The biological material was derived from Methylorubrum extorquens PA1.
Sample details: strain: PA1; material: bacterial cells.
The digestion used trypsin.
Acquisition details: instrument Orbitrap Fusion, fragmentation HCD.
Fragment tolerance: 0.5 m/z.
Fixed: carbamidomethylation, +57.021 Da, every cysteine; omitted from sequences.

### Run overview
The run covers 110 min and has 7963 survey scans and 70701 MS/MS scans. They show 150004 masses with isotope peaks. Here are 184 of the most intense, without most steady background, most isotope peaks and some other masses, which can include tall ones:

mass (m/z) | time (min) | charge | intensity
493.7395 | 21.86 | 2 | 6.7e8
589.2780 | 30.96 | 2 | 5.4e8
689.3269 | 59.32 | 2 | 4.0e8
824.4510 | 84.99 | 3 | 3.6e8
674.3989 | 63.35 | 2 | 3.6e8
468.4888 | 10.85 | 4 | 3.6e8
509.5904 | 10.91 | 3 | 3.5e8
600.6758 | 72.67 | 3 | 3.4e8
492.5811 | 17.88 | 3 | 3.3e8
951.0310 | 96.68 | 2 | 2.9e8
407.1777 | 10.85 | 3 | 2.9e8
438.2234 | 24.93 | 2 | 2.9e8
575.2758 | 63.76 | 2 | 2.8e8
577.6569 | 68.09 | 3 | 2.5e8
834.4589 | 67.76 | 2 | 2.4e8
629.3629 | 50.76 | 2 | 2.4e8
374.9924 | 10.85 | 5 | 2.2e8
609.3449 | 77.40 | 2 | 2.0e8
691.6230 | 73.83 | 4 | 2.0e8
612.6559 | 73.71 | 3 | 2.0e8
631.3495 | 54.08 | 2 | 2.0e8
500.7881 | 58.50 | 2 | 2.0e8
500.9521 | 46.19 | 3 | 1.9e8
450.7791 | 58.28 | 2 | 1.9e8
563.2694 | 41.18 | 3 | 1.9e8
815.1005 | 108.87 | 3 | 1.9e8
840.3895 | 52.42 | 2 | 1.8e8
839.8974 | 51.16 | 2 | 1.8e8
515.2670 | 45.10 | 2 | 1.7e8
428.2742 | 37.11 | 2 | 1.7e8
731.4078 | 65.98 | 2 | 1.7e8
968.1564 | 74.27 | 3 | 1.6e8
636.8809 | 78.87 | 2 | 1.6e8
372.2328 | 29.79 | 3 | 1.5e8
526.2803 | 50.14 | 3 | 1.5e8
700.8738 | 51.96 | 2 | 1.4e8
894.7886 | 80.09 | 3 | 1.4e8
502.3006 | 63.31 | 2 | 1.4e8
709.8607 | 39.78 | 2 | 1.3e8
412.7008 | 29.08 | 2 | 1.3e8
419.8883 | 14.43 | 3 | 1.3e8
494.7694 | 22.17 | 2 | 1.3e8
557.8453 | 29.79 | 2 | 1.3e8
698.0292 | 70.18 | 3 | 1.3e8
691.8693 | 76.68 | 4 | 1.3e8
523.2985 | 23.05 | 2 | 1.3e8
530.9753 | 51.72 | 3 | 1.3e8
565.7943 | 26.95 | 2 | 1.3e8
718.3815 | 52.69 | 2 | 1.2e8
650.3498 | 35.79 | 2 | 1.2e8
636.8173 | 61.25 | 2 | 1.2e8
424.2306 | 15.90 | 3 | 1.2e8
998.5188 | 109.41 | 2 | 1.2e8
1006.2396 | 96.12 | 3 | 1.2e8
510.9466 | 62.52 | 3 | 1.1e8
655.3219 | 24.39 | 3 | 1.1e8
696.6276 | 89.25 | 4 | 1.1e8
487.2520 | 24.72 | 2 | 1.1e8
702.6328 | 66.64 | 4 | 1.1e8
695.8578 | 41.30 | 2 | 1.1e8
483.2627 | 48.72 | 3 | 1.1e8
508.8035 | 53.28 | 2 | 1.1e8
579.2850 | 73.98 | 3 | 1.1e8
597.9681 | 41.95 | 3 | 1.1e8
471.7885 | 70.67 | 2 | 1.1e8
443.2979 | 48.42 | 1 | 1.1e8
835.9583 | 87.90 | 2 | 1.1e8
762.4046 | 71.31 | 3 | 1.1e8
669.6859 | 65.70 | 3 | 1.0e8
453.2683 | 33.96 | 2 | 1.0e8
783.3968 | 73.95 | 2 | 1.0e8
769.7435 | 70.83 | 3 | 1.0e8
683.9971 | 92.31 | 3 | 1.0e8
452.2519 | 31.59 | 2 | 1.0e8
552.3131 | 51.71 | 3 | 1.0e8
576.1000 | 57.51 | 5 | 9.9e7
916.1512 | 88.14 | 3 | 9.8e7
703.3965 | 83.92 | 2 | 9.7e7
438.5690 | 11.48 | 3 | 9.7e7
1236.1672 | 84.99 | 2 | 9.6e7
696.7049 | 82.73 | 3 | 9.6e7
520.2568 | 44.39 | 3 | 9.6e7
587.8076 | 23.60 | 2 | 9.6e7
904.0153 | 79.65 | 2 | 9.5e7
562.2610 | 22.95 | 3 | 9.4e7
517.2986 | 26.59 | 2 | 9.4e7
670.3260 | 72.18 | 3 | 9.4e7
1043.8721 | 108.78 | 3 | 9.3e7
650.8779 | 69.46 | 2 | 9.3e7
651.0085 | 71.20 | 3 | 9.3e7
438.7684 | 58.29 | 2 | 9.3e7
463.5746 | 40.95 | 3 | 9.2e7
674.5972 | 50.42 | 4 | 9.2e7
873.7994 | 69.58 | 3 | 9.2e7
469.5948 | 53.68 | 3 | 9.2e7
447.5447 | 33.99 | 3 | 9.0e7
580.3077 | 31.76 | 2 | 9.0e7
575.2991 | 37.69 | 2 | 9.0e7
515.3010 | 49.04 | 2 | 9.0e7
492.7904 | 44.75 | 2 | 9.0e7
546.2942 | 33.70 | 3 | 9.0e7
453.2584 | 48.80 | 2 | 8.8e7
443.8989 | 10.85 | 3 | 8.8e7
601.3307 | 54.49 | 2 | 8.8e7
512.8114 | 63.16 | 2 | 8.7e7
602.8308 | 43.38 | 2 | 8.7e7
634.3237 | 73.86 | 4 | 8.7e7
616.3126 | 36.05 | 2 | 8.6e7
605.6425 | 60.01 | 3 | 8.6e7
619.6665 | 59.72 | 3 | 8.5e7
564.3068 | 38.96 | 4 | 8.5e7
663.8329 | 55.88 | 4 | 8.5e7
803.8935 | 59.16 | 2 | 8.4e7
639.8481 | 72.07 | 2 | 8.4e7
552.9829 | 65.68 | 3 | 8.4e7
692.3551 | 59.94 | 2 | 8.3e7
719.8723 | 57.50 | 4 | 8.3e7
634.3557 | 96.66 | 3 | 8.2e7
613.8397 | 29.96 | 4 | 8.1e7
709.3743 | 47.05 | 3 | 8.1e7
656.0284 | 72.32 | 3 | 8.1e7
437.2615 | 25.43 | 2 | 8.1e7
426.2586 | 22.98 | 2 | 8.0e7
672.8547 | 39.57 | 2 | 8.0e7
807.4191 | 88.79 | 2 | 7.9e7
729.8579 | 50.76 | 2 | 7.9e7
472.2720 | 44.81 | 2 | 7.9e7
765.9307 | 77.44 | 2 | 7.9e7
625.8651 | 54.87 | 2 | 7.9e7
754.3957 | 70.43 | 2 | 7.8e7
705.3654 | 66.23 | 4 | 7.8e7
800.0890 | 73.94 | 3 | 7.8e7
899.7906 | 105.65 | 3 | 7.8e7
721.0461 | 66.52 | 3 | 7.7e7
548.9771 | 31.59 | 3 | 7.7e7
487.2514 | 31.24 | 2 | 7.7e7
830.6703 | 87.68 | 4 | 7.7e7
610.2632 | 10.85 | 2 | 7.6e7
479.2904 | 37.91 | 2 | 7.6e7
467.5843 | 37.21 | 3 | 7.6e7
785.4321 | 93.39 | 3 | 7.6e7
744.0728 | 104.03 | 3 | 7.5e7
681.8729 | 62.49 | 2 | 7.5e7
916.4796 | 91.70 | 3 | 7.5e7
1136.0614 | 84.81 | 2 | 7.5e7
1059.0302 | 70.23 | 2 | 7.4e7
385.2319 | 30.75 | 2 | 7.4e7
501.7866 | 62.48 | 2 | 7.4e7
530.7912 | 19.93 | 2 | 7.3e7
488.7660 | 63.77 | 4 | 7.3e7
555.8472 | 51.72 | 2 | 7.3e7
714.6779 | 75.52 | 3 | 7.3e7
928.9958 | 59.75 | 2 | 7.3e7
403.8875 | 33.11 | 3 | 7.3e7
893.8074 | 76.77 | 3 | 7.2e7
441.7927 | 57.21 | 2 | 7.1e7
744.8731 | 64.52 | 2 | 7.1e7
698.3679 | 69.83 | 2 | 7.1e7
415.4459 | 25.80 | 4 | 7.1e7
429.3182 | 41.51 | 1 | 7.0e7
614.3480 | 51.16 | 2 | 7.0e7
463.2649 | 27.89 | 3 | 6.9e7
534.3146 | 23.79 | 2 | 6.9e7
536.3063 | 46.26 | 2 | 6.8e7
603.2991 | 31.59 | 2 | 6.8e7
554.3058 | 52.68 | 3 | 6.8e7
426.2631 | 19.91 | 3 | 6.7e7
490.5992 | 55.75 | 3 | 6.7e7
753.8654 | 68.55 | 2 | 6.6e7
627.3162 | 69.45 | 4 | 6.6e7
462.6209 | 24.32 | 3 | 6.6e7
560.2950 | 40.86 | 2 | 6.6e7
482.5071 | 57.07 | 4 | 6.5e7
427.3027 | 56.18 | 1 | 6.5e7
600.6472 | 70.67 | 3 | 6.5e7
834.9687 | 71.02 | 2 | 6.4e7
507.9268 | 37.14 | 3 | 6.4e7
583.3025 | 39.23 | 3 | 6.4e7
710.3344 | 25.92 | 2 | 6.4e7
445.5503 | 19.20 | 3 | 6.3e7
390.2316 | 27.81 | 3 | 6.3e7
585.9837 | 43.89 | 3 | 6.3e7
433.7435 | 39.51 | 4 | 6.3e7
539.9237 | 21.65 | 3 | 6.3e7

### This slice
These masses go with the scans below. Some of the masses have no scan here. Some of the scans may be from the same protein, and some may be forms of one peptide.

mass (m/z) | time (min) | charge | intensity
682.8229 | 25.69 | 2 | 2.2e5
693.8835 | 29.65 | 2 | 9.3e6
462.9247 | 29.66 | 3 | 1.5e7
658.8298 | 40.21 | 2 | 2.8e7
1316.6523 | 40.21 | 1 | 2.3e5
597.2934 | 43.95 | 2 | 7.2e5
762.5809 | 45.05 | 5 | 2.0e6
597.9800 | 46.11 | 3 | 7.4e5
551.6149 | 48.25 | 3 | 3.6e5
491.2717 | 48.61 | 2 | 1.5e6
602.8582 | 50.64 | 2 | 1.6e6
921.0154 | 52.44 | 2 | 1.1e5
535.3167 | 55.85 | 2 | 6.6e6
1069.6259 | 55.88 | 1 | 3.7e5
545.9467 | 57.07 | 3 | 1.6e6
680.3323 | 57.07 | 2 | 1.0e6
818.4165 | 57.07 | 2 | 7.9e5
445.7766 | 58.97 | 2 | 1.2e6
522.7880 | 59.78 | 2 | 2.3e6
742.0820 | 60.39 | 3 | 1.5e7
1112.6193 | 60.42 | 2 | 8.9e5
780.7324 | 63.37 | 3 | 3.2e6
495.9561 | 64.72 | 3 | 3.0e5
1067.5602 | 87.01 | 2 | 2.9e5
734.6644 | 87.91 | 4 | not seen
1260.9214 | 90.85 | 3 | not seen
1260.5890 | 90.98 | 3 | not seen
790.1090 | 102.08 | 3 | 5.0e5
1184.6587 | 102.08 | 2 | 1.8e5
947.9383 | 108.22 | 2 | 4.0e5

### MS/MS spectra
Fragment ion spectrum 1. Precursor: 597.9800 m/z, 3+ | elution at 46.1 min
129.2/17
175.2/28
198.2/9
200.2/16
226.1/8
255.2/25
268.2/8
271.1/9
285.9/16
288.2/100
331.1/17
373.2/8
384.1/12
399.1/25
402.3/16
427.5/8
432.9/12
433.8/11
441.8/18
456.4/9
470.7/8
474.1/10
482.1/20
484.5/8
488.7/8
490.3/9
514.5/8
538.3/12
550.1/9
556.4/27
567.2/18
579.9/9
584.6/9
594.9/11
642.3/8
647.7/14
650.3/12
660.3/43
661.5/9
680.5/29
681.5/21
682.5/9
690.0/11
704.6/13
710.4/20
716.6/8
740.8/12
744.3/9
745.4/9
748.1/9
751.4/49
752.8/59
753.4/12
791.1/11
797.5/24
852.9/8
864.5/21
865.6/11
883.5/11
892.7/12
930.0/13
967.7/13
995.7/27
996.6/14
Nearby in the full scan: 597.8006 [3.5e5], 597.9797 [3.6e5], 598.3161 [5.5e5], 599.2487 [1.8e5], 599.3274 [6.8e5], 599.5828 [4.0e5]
Matched peaks:
  175.2 y1
  288.2 y2
  797.5 y6
  427.5 b4
  556.4 b5
  710.4 b7
  441.8 b9++
  995.7 b10
  567.2 b11++
  752.8 b14++
  538.3 b5-H2O
  129.2 a1
  660.3 y5 or b12++
  996.6 b10 iso1
Possible peptides:
1. RNVGEPGATLHWADLR (confidence 0.99)
From: Class I SAM-dependent methyltransferase (KEC54_12840, A0AAX3WL78, Methylorubrum extorquens)

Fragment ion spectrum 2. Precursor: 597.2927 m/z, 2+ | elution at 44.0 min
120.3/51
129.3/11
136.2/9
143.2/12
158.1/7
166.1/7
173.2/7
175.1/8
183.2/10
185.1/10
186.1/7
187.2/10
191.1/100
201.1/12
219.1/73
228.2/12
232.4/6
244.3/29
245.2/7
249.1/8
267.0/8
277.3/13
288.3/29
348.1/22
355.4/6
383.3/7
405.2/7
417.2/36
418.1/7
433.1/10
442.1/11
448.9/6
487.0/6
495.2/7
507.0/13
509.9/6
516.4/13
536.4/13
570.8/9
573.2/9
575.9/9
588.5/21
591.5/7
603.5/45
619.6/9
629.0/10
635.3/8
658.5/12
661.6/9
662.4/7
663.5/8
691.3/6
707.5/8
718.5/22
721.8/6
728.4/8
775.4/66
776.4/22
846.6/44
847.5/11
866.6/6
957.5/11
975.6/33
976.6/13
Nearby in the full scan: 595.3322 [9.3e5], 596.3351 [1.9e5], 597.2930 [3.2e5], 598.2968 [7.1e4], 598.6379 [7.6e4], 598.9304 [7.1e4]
Matched peaks:
  175.1 y1
  288.3 y2
  417.2 y3
  516.4 y4
  603.5 y5
  718.5 y6
  775.4 y7
  846.6 y8
  975.6 y9
  219.1 b2
  348.1 b3
  591.5 b6
  158.1 y1-NH3
  957.5 y9-H2O
  201.1 b2-H2O
  573.2 b6-H2O
  191.1 a2
  588.5 precursor-H2O++
  120.3 imm F
  418.1 y3 iso1
  776.4 y7 iso1
  847.5 y8 iso1
  976.6 y9 iso1
Possible peptides:
1. AFEAGDSVEIR (confidence 0.99)
From: CDP-glucose 4,6-dehydratase (Mchl_0806, B7L0K2, Methylorubrum extorquens)

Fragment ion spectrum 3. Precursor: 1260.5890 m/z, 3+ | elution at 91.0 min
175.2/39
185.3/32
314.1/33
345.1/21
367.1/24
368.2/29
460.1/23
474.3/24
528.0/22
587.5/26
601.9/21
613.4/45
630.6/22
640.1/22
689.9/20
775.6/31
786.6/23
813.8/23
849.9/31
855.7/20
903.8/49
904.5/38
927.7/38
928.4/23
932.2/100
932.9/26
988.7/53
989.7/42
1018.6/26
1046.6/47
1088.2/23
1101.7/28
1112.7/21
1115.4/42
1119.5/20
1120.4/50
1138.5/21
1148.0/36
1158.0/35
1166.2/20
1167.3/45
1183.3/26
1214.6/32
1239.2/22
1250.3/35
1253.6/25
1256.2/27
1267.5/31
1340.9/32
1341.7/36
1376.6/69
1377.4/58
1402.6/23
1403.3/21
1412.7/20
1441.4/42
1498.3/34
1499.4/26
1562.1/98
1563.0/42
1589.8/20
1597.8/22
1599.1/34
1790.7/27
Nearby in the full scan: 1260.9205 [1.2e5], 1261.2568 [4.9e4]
Matched peaks:
  175.2 y1
  640.1 y10++
  903.8 y15++
  932.2 y16++
  988.7 y17++
  1138.5 y19++
  1167.3 y20++
  1267.5 y22++
  1340.9 y23++
  1376.6 y24++
  1562.1 y29++
  185.3 b2
  314.1 b3
  474.3 b4
  587.5 b5
  786.6 b8
  1101.7 y9-NH3
Possible peptides:
1. LAECLAGADGAAFAEGWNLGPADEDCRPVSYLVER (confidence 0.90)
From: CDP-glucose 4,6-dehydratase (Mchl_0806, B7L0K2, Methylorubrum extorquens)

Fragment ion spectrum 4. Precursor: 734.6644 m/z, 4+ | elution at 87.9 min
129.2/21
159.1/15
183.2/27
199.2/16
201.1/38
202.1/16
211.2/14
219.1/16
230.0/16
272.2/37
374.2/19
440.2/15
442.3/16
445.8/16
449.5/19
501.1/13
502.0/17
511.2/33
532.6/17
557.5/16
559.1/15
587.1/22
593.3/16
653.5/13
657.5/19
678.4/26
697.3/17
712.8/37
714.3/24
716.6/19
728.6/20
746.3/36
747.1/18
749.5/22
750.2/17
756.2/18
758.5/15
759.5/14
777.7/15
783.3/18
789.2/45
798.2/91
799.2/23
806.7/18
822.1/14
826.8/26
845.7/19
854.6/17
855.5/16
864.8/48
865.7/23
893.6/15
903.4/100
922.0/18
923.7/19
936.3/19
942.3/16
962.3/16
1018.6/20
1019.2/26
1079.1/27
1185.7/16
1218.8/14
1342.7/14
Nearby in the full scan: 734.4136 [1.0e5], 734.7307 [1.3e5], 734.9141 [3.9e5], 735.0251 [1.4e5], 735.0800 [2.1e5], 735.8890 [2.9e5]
Matched peaks:
  272.2 y2
  449.5 y7++
  557.5 y9++
  657.5 y11++
  749.5 y13++
  798.2 y14++
  532.6 y14+++
  854.6 y15++
  1018.6 y18++
  712.8 y19+++
  826.8 y22+++
  864.8 y24+++
  962.3 b19++
  211.2 b2-H2O
  440.2 b5-H2O
  201.1 a2
  789.2 y21+++ or y14-H2O++
Possible peptides:
1. EVDGGLQTVSLKLPAIVTTDLRLNEPR isolated at M+1 (confidence 0.99)
From: Electron transfer flavoprotein subunit beta (etfB, A0A2N9AUN4, Methylorubrum extorquens)

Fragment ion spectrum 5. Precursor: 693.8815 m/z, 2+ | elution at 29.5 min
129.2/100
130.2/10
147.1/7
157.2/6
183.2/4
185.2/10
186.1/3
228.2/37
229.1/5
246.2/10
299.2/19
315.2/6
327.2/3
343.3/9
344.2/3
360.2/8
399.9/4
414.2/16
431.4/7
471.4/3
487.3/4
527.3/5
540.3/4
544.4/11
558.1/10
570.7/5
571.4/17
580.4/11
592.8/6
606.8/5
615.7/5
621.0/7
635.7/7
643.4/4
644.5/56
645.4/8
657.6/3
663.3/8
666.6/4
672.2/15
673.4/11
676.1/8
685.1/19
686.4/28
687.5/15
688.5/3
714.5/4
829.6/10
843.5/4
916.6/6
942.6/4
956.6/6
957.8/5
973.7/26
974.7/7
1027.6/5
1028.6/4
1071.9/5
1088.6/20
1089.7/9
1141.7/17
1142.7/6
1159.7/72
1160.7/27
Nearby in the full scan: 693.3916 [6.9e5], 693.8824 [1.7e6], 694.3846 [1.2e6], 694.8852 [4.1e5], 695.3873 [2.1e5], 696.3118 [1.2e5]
Matched peaks:
  147.1 y1
  246.2 y2
  360.2 y3
  431.4 y4
  544.4 y5
  829.6 y8
  916.6 y9
  973.7 y10
  487.3 y10++
  1088.6 y11
  1159.7 y12
  580.4 y12++
  644.5 y13++
  228.2 b2
  299.2 b3
  414.2 b4
  471.4 b5
  558.1 b6
  714.5 b8
  843.5 b9
  1027.6 b11
  1141.7 b12
  129.2 y1-H2O
  343.3 y3-NH3
  527.3 y5-NH3
  540.3 b6-H2O
  686.4 a8
  571.4 b12++ or y12-H2O++
  685.1 precursor-H2O++
  974.7 y10 iso1
  1028.6 b11 iso1
  1089.7 y11 iso1
  1160.7 y12 iso1
Possible peptides:
1. VKADGSGVELANVK (confidence 0.99)
From: Electron transfer flavoprotein subunit beta (etfB, A0A2N9AUN4, Methylorubrum extorquens)

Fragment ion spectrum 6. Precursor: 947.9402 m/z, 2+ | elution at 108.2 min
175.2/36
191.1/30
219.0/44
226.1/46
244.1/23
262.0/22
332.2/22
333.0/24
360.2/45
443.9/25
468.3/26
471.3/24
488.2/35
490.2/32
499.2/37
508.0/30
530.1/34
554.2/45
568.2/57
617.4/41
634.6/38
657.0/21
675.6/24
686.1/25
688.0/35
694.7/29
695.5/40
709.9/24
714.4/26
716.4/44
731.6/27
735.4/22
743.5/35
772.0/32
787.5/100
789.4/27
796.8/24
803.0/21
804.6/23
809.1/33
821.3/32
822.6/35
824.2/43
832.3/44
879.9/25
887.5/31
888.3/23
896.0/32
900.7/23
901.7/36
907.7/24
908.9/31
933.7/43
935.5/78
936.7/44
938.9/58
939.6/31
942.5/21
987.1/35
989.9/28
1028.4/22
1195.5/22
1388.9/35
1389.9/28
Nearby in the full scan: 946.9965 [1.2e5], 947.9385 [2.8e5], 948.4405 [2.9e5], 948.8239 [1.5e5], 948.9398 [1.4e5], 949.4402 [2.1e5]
Matched peaks:
  488.2 y4
  617.4 y5
  716.4 y6
  787.5 y7
  900.7 y8
  1388.9 y12
  262.0 b2
  471.3 y4-NH3
  686.1 y12-H2O++
  244.1 b2-H2O
  490.2 b4-NH3
  175.2 y1 or b1
  938.9 precursor-H2O++
  1389.9 y12 iso1
Possible peptides:
1. (carb)-MSMNPFDEIAVEEAIR (confidence 0.45)
From: Electron transfer flavoprotein subunit beta (etfB, A0A2N9AUN4, Methylorubrum extorquens), if the peptide is right

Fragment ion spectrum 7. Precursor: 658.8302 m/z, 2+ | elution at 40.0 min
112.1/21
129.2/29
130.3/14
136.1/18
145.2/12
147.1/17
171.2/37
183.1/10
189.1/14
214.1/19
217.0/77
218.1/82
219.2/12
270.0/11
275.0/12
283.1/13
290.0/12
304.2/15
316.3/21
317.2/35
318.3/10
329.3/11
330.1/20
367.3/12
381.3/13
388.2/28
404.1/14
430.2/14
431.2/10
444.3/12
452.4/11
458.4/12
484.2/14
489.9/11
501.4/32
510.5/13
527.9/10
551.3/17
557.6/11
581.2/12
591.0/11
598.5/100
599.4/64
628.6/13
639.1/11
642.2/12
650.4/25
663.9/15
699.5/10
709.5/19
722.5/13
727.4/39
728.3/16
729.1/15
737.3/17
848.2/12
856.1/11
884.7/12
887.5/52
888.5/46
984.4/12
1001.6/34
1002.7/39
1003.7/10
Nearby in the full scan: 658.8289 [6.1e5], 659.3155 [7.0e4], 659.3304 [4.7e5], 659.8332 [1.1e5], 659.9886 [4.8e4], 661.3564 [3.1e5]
Matched peaks:
  147.1 y1
  218.1 y2
  317.2 y3
  388.2 y4
  501.4 y5
  598.5 y6
  727.4 y7
  887.5 y8
  444.3 y8++
  1001.6 y9
  217.0 b2
  316.3 b3
  430.2 b4
  984.4 y9-NH3
  189.1 a2
  728.3 y7 iso1
Possible peptides:
1. TDVNCEPLAVAK (confidence 0.99)
From: Electron transfer flavoprotein subunit beta (etfB, A0A2N9AUN4, Methylorubrum extorquens)

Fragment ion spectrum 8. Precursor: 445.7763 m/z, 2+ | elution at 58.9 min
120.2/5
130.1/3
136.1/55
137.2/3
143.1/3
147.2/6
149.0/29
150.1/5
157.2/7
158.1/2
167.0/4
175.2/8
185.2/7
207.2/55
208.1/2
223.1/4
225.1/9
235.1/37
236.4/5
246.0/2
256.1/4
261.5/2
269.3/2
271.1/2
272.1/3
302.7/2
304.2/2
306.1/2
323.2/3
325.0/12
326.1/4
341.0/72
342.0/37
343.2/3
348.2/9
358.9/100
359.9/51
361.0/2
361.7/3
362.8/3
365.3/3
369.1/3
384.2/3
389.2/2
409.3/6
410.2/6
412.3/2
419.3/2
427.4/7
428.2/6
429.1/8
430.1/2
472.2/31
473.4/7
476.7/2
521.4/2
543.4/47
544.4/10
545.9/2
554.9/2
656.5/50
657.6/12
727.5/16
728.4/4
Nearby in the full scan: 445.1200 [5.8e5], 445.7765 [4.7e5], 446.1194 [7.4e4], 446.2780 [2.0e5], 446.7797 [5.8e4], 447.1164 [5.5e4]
Matched peaks:
  175.2 y1
  472.2 y4
  543.4 y5
  656.5 y6
  727.5 y7
  235.1 b2
  348.2 b3
  419.3 b4
  157.2 y1-H2O
  207.2 a2
  473.4 y4 iso1
  544.4 y5 iso1
  657.6 y6 iso1
  728.4 y7 iso1
Possible peptides:
1. YALALAIR (confidence 0.99)
From: Class I SAM-dependent methyltransferase (KEC54_12840, A0AAX3WL78, Methylorubrum extorquens)

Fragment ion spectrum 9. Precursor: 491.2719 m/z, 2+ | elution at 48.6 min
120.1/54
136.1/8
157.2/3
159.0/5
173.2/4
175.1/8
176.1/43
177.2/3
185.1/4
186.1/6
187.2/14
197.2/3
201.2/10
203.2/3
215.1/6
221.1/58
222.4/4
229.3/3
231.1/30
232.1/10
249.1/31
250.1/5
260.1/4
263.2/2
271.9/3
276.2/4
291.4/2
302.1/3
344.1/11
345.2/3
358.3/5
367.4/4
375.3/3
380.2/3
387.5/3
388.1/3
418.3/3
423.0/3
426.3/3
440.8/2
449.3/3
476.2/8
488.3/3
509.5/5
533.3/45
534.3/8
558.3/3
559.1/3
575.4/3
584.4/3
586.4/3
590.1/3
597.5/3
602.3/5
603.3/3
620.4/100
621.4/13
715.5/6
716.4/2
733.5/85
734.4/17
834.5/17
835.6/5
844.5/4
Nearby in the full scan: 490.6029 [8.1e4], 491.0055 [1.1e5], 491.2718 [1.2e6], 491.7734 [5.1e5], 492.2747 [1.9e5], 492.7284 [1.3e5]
Matched peaks:
  175.1 y1
  276.2 y2
  533.3 y5
  620.4 y6
  733.5 y7
  834.5 y8
  249.1 b2
  449.3 b4
  157.2 y1-H2O
  602.3 y6-H2O
  715.5 y7-H2O
  231.1 b2-H2O
  344.1 b3-H2O
  488.3 b5-H2O
  221.1 a2
  534.3 y5 iso1
  621.4 y6 iso1
  734.4 y7 iso1
  835.6 y8 iso1
Possible peptides:
1. FTLSGSLTR (confidence 0.99)
From: Metal-binding protein (BK022_07580, A0A1S1P2D2, Methylorubrum extorquens)

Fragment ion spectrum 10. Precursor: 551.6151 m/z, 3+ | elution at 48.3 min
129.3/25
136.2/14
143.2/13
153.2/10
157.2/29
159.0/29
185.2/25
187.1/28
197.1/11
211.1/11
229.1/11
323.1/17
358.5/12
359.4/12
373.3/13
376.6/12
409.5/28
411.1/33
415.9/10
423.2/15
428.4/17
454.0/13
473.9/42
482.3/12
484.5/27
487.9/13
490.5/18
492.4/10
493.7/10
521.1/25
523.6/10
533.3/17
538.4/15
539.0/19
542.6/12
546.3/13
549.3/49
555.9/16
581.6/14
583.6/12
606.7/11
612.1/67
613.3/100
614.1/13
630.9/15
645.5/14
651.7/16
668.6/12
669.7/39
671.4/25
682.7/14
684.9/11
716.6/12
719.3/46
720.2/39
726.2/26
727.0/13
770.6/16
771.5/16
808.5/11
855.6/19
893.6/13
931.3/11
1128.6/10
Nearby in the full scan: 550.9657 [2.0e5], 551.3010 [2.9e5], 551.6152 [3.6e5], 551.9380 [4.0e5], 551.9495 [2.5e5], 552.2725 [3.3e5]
Matched peaks:
  612.1 y5
  492.4 y9++
  549.3 y11++
  490.5 y14+++
  770.6 y15++
  185.2 b2
  613.3 b6
  538.4 b5-H2O
  157.2 a2 or b3++
  428.4 b10++ or y7++
  521.1 y10++ or b11++
  855.6 y7 or b10
  159.0 imm W
  614.1 b6 iso1
Possible peptides:
1. LAQGWGGGAGWHLSQK (confidence 0.99)
From: CDP-glucose 4,6-dehydratase (Mchl_0806, B7L0K2, Methylorubrum extorquens)

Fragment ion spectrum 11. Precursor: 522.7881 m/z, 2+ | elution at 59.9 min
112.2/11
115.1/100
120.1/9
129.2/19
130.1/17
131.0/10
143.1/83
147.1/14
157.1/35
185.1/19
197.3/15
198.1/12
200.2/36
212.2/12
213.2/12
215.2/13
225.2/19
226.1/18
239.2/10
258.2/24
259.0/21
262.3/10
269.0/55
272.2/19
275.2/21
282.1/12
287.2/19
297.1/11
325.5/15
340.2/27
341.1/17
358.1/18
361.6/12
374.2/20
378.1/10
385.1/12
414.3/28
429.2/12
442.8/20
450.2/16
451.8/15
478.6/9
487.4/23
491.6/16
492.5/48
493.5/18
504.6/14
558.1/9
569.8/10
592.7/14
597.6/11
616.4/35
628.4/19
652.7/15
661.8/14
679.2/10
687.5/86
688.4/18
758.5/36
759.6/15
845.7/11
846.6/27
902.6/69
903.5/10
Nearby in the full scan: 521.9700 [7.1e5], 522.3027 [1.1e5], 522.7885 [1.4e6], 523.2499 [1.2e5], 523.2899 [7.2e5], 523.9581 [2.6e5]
Matched peaks:
  147.1 y1
  275.2 y2
  374.2 y3
  487.4 y4
  616.4 y5
  687.5 y6
  758.5 y7
  902.6 y9
  451.8 y9++
  143.1 b1
  200.2 b2
  287.2 b3
  358.1 b4
  429.2 b5
  258.2 y2-NH3
  340.2 b4-H2O
  115.1 a1
  688.4 y6 iso1
  759.6 y7 iso1
  903.5 y9 iso1
Possible peptides:
1. (carb)-VGSAAELVQK (confidence 0.90)
From: Electron transfer flavoprotein subunit beta (etfB, A0A2N9AUN4, Methylorubrum extorquens)

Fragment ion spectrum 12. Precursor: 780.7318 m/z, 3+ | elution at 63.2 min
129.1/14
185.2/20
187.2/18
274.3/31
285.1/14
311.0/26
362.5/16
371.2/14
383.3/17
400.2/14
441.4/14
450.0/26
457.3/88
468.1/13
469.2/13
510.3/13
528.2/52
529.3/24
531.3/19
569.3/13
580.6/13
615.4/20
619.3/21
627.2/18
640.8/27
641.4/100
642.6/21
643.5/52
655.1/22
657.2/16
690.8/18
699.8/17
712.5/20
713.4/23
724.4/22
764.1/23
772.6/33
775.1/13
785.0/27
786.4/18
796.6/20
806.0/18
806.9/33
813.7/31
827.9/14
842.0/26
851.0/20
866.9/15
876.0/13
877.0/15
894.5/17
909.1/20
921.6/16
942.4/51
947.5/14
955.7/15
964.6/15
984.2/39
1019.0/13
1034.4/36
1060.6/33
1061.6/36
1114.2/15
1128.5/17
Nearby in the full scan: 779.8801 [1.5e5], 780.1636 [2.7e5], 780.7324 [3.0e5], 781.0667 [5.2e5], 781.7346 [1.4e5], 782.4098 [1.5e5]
Matched peaks:
  400.2 y4
  457.3 y5
  641.4 y7
  712.5 y8
  813.7 y9
  640.8 y14++
  1034.4 y21++
  1114.2 y22++
  274.3 b2
  1060.6 b9
  643.5 b12++
  383.3 y4-NH3
  510.3 y6-H2O
  796.6 y9-NH3
  806.0 b15-H2O++
  528.2 y6 or y11++
  942.4 y10 or b18++
  775.1 precursor-H2O+++
  642.6 y7 iso1
Possible peptides:
1. ICTATRPEMPAGIETALAGGAPR (confidence 0.99)
From: Class I SAM-dependent methyltransferase (KEC54_12840, A0AAX3WL78, Methylorubrum extorquens)

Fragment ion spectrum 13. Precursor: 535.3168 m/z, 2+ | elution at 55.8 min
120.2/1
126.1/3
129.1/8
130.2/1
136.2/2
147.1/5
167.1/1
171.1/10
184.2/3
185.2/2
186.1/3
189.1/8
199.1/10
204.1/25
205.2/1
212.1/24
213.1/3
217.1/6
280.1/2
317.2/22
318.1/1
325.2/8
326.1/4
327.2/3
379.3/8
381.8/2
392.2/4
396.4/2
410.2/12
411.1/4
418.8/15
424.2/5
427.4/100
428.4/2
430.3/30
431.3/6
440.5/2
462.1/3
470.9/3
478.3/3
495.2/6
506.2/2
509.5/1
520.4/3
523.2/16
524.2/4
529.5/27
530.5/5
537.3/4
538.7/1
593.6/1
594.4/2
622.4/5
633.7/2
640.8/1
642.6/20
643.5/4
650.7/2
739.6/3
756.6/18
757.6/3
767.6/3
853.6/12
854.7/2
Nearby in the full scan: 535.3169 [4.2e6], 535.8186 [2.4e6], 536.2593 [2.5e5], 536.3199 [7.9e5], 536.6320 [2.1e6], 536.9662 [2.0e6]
Matched peaks:
  147.1 y1
  204.1 y2
  317.2 y3
  430.3 y4
  529.5 y5
  642.6 y6
  756.6 y7
  853.6 y8
  427.4 y8++
  470.9 y9++
  217.1 b2
  129.1 y1-H2O
  186.1 y2-H2O
  739.6 y7-NH3
  199.1 b2-H2O
  410.2 b4-H2O
  523.2 b5-H2O
  622.4 b6-H2O
  189.1 a2
  431.3 y4 iso1
  530.5 y5 iso1
  643.5 y6 iso1
  757.6 y7 iso1
  854.7 y8 iso1
Possible peptides:
1. ESPNLVILGK (confidence 0.99)
From: Electron transfer flavoprotein subunit beta (etfB, A0A2N9AUN4, Methylorubrum extorquens)

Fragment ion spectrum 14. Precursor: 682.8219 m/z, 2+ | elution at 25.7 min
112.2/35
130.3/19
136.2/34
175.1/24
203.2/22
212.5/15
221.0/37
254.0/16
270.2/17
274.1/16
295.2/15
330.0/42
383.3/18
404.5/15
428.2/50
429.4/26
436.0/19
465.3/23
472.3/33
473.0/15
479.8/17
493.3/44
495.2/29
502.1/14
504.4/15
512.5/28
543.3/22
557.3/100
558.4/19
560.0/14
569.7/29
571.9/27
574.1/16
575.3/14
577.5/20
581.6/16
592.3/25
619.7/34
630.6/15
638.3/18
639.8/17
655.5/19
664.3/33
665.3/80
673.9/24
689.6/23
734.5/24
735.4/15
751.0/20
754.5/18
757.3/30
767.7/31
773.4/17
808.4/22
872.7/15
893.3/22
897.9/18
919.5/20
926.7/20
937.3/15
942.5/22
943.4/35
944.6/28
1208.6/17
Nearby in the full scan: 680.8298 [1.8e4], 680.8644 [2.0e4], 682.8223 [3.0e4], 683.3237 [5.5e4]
Matched peaks:
  175.1 y1
  428.2 y3
  557.3 y4
  773.4 y6
  943.4 y8
  472.3 y8++
  493.3 b5
  592.3 b6
  808.4 b8
  937.3 b9
  465.3 a5
  673.9 precursor-H2O++
  558.4 y4 iso1
Possible peptides:
1. GFGCAVTDEPRR (confidence 0.99)
From: Class I SAM-dependent methyltransferase (KEC54_12840, A0AAX3WL78, Methylorubrum extorquens)

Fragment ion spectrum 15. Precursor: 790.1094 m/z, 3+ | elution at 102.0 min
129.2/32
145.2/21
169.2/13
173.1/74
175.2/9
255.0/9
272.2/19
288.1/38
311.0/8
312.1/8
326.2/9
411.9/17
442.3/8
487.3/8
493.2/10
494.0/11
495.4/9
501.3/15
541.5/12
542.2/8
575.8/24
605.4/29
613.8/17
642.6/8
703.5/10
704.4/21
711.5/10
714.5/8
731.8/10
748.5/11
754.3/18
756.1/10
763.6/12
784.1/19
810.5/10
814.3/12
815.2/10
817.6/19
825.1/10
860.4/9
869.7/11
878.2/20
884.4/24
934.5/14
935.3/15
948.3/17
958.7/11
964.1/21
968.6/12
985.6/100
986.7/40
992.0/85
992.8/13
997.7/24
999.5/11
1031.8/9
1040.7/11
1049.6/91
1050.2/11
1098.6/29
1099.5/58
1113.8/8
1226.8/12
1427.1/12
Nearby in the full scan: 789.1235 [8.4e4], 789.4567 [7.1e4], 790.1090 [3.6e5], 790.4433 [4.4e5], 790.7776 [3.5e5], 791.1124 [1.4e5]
Matched peaks:
  175.2 y1
  288.1 y2
  605.4 y5
  704.4 y6
  817.6 y7
  985.6 y9
  1226.8 y11
  613.8 y11++
  763.6 y14++
  814.3 y15++
  878.2 y16++
  934.5 y17++
  642.6 y18+++
  992.0 y19++
  1049.6 y20++
  173.1 b1
  272.2 b2
  501.3 b5
  487.3 y4-NH3
  968.6 y9-NH3
  1098.6 y10 or y21++
  784.1 precursor-H2O+++
  986.7 y9 iso1
Possible peptides:
1. (carb)-EVDGGLQTVSLKLPAIVTTDLR (confidence 0.90)
From: Electron transfer flavoprotein subunit beta (etfB, A0A2N9AUN4, Methylorubrum extorquens)

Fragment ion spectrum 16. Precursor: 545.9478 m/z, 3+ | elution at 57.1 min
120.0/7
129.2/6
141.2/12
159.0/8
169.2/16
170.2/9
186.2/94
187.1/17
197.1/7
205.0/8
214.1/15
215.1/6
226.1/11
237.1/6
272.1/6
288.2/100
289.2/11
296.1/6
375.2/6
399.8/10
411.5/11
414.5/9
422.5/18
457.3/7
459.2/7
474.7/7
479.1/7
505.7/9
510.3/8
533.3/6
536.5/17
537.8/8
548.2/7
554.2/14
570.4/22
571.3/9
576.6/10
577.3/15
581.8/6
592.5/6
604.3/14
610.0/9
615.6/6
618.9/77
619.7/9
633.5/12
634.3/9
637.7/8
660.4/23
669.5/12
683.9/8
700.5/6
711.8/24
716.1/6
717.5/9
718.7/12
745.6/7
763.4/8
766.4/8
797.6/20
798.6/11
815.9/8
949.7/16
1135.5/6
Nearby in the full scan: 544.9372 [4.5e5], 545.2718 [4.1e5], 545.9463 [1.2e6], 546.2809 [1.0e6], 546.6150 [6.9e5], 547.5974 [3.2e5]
Matched peaks:
  288.2 y2
  660.4 y5
  570.4 y10++
  618.9 y11++
  711.8 y13++
  214.1 b2
  554.2 b6
  581.8 b11++
  457.3 y4-NH3
  610.0 y11-H2O++
  197.1 b2-NH3
  186.2 a2
  159.0 imm W
Possible peptides:
1. NVGEPGATLHWADLR (confidence 0.99)
From: Class I SAM-dependent methyltransferase (KEC54_12840, A0AAX3WL78, Methylorubrum extorquens)

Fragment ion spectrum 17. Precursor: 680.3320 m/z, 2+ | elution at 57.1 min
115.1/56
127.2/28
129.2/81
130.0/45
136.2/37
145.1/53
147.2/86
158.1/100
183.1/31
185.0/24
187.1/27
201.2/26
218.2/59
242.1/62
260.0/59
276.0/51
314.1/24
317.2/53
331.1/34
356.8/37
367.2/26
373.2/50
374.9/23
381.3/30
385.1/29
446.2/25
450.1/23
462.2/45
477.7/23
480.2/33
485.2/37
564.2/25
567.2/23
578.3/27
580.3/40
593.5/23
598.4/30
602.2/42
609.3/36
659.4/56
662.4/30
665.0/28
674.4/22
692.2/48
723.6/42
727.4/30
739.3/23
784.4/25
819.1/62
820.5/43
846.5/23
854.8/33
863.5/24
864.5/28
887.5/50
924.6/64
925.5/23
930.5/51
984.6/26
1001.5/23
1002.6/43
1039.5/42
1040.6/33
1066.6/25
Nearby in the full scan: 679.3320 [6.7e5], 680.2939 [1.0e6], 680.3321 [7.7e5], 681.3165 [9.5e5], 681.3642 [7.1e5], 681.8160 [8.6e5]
Compared with scan 7, the neutral mass is about 43.00 Da heavier. Recurring here: scan 7's y1, y2, y3, y6, y7, y8 and y9. Shifted by that mass: that scan's b2 to 260.0.
Matched peaks:
  147.2 y1
  218.2 y2
  317.2 y3
  598.4 y6
  727.4 y7
  887.5 y8
  1001.5 y9
  145.1 b1
  260.0 b2
  129.2 y1-H2O
  201.2 y2-NH3
  984.6 y9-NH3
  242.1 b2-H2O
  331.1 a3
Possible peptides:
1. (carb)-TDVNCEPLAVAK (confidence 0.85)
From: Electron transfer flavoprotein subunit beta (etfB, A0A2N9AUN4, Methylorubrum extorquens)

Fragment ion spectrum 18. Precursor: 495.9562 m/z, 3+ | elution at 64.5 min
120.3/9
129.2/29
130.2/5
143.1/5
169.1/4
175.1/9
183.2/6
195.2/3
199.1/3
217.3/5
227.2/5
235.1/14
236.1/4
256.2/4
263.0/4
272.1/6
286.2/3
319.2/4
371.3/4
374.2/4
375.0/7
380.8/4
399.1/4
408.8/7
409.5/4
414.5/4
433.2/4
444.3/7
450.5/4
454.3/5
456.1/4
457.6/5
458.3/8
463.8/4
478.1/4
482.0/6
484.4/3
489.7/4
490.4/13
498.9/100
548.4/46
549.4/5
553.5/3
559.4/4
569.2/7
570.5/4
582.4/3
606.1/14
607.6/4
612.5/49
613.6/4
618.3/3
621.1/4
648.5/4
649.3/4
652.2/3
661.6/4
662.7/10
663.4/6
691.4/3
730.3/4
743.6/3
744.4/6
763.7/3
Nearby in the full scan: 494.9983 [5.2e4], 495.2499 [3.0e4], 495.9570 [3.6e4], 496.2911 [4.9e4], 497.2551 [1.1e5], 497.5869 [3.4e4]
Matched peaks:
  175.1 y1
  444.3 y4
  498.9 y9++
  548.4 y10++
  612.5 y11++
  263.0 b2
  235.1 a2
  120.3 imm F
Possible peptides:
1. DFKVPAIRDLVGR (confidence 0.99)
From: Metal-binding protein (BK022_07580, A0A1S1P2D2, Methylorubrum extorquens)

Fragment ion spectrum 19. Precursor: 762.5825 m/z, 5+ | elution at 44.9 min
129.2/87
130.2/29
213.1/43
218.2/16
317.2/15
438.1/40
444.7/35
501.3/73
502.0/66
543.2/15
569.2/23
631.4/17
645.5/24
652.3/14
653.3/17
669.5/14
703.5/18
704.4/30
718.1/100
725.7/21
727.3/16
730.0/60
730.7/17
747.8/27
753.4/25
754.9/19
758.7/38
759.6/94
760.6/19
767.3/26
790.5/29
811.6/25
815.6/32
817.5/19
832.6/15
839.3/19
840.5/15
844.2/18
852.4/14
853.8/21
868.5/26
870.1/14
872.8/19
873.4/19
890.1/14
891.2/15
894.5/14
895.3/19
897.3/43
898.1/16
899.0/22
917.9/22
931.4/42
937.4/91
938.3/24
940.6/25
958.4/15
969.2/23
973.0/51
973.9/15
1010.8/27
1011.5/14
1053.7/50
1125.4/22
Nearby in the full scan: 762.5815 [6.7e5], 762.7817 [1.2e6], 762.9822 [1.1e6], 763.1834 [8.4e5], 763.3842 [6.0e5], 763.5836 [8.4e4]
Matched peaks: none made
Possible peptides: not identified

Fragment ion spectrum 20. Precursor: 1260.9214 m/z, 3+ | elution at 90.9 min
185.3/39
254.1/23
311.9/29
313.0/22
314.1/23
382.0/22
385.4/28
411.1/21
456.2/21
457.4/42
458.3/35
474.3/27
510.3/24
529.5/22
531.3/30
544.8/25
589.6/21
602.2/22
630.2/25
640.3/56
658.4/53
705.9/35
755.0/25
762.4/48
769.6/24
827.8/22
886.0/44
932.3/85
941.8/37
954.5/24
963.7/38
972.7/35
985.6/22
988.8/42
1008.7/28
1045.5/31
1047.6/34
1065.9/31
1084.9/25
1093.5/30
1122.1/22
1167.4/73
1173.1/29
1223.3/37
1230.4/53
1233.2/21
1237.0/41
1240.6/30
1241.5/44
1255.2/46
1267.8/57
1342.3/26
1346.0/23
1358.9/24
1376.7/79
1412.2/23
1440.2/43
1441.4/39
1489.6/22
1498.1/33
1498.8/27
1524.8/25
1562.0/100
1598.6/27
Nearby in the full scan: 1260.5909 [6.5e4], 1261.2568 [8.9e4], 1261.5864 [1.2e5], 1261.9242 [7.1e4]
Matched peaks: none made
Possible peptides: no confident match

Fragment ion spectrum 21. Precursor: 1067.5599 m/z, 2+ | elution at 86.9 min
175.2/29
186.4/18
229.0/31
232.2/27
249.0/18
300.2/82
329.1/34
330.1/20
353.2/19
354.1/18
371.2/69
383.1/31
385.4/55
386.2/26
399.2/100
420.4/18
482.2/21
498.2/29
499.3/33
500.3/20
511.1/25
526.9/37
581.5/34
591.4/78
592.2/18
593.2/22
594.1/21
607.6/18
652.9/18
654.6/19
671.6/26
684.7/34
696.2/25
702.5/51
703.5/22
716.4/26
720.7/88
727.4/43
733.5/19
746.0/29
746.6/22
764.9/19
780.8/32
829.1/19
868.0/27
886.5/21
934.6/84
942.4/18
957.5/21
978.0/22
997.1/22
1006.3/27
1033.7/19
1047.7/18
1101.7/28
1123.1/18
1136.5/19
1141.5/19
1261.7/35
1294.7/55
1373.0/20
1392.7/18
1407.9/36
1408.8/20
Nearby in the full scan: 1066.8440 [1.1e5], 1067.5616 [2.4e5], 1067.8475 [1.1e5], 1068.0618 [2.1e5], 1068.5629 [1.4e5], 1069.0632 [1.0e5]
Matched peaks:
  591.4 y5
  934.6 y8
  1033.7 y9
  1294.7 y11
  1407.9 y12
  229.0 b2
  300.2 b3
  399.2 b4
  498.2 b5
  727.4 b7
  1101.7 b10
  581.5 b6-H2O
  371.2 a4
  592.2 y5 iso1
  1408.8 y12 iso1
Possible peptides:
1. VEAVVTQICTVTLEPFEAK (confidence 0.99)
From: Metal-binding protein (BK022_07580, A0A1S1P2D2, Methylorubrum extorquens)

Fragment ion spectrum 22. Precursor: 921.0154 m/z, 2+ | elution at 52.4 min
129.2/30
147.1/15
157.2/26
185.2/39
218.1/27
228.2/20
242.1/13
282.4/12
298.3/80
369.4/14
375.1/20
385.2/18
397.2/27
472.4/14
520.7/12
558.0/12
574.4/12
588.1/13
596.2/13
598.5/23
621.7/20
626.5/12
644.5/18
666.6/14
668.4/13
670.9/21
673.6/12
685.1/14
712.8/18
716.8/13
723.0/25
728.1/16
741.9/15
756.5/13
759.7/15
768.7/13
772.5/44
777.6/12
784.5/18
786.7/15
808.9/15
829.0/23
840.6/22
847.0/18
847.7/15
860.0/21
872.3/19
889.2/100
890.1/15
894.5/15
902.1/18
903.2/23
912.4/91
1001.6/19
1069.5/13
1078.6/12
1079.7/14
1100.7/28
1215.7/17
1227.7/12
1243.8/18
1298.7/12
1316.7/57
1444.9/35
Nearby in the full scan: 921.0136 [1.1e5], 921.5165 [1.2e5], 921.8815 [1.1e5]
Against scan 7, the neutral mass is about 524.37 Da heavier. The peaks in common include that scan's y1, y2, y6 and y9. Shifted by that mass: scan 7's b3 to 840.6 (b8 here).
Matched peaks:
  147.1 y1
  218.1 y2
  598.5 y6
  1001.6 y9
  1100.7 y10
  1215.7 y11
  1316.7 y12
  1444.9 y13
  723.0 y13++
  772.5 y14++
  829.0 y15++
  185.2 b2
  298.3 b3
  397.2 b4
  626.5 b6
  840.6 b8
  558.0 b10++
  1243.8 b11
  670.9 b12++
  129.2 y1-H2O
  1298.7 y12-H2O
  157.2 a2
  369.4 a4
  912.4 precursor-H2O++
Possible peptides:
1. AILVKTDVNCEPLAVAK (confidence 0.99)
From: Electron transfer flavoprotein subunit beta (etfB, A0A2N9AUN4, Methylorubrum extorquens)

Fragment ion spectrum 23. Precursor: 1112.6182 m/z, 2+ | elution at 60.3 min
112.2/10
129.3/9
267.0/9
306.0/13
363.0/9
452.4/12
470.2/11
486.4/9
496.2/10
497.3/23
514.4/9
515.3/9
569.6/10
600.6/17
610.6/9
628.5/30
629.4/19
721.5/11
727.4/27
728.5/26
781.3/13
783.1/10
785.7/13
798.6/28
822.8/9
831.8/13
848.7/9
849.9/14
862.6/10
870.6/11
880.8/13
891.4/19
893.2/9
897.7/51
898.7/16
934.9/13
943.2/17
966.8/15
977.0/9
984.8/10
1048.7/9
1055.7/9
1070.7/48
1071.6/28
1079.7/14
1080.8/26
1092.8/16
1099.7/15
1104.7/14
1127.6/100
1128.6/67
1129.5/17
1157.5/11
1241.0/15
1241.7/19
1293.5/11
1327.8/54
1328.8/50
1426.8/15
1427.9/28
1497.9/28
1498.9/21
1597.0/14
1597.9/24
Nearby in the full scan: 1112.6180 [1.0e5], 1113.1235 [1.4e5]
Matched peaks:
  1070.7 y9
  1127.6 y10
  1327.8 y12
  1426.8 y13
  1497.9 y14
  1597.0 y15
  628.5 b6
  727.4 b7
  798.6 b8
  897.7 b9
  984.8 b10
  1079.7 b11-H2O
  898.7 b9 iso1
  1071.6 y9 iso1
  1128.6 y10 iso1
  1328.8 y12 iso1
  1498.9 y14 iso1
Possible peptides:
1. GKVTEIVAVSIGPQQAQETLR (confidence 0.90)
From: Electron transfer flavoprotein subunit beta (etfB, A0A2N9AUN4, Methylorubrum extorquens)

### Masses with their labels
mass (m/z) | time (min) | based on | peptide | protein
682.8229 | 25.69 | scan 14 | GFGCAVTDEPRR | Class I SAM-dependent methyltransferase (A0AAX3WL78)
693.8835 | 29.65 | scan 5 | VKADGSGVELANVK | etfB
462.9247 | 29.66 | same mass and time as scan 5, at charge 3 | VKADGSGVELANVK | etfB
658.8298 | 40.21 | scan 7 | TDVNCEPLAVAK | etfB
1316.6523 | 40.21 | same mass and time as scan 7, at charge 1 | TDVNCEPLAVAK | etfB
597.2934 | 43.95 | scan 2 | AFEAGDSVEIR | CDP-glucose 4,6-dehydratase (B7L0K2)
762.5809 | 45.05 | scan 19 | not assigned | -
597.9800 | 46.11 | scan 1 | RNVGEPGATLHWADLR | Class I SAM-dependent methyltransferase (A0AAX3WL78)
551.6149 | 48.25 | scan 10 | LAQGWGGGAGWHLSQK | CDP-glucose 4,6-dehydratase (B7L0K2)
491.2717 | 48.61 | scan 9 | FTLSGSLTR | Metal-binding protein (A0A1S1P2D2)
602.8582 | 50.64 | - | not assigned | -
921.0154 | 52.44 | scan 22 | AILVKTDVNCEPLAVAK | etfB
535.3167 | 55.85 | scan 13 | ESPNLVILGK | etfB
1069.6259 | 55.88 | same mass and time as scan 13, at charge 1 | ESPNLVILGK | etfB
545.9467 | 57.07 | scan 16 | NVGEPGATLHWADLR | Class I SAM-dependent methyltransferase (A0AAX3WL78)
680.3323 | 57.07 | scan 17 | (carb)-TDVNCEPLAVAK | etfB
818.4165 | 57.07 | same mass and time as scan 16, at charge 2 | NVGEPGATLHWADLR | Class I SAM-dependent methyltransferase (A0AAX3WL78)
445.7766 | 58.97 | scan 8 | YALALAIR | Class I SAM-dependent methyltransferase (A0AAX3WL78)
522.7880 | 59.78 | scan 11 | (carb)-VGSAAELVQK | etfB
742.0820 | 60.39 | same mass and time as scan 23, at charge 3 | GKVTEIVAVSIGPQQAQETLR | etfB
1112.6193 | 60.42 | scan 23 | GKVTEIVAVSIGPQQAQETLR | etfB
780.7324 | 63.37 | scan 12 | ICTATRPEMPAGIETALAGGAPR | Class I SAM-dependent methyltransferase (A0AAX3WL78)
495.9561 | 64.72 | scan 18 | DFKVPAIRDLVGR | Metal-binding protein (A0A1S1P2D2)
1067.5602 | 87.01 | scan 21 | VEAVVTQICTVTLEPFEAK | Metal-binding protein (A0A1S1P2D2)
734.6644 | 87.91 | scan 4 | EVDGGLQTVSLKLPAIVTTDLRLNEPR isolated at M+1 | etfB
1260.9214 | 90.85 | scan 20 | not assigned | -
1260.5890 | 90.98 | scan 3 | LAECLAGADGAAFAEGWNLGPADEDCRPVSYLVER | CDP-glucose 4,6-dehydratase (B7L0K2)
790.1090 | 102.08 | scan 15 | (carb)-EVDGGLQTVSLKLPAIVTTDLR | etfB
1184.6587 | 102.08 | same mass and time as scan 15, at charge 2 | (carb)-EVDGGLQTVSLKLPAIVTTDLR | etfB
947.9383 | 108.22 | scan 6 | (carb)-MSMNPFDEIAVEEAIR (only a guess) | etfB, if the peptide is right

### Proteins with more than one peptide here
- Scans 1, 8, 12, 14 and 16: 5 peptides of Class I SAM-dependent methyltransferase (KEC54_12840, A0AAX3WL78, Methylorubrum extorquens). These scans cover residues 64-71, 98-109, 113-135 and 210-225 of its 308 residues.
- Scans 2, 3 and 10: 3 peptides of CDP-glucose 4,6-dehydratase (Mchl_0806, B7L0K2, Methylorubrum extorquens). These scans cover residues 214-224 and 245-295 of its 364 residues.
- Scans 4, 5, 7, 11, 13, 15, 17, 22 and 23: 8 peptides of Electron transfer flavoprotein subunit beta (etfB, A0A2N9AUN4, Methylorubrum extorquens). These scans cover residues 19-32, 53-73, 83-99, 108-117, 158-184 and 232-241 of its 249 residues. Scan 6 may belong here too.
- Scans 9, 18 and 21: 3 peptides of Metal-binding protein (BK022_07580, A0A1S1P2D2, Methylorubrum extorquens). These scans cover residues 40-61 and 68-86 of its 172 residues.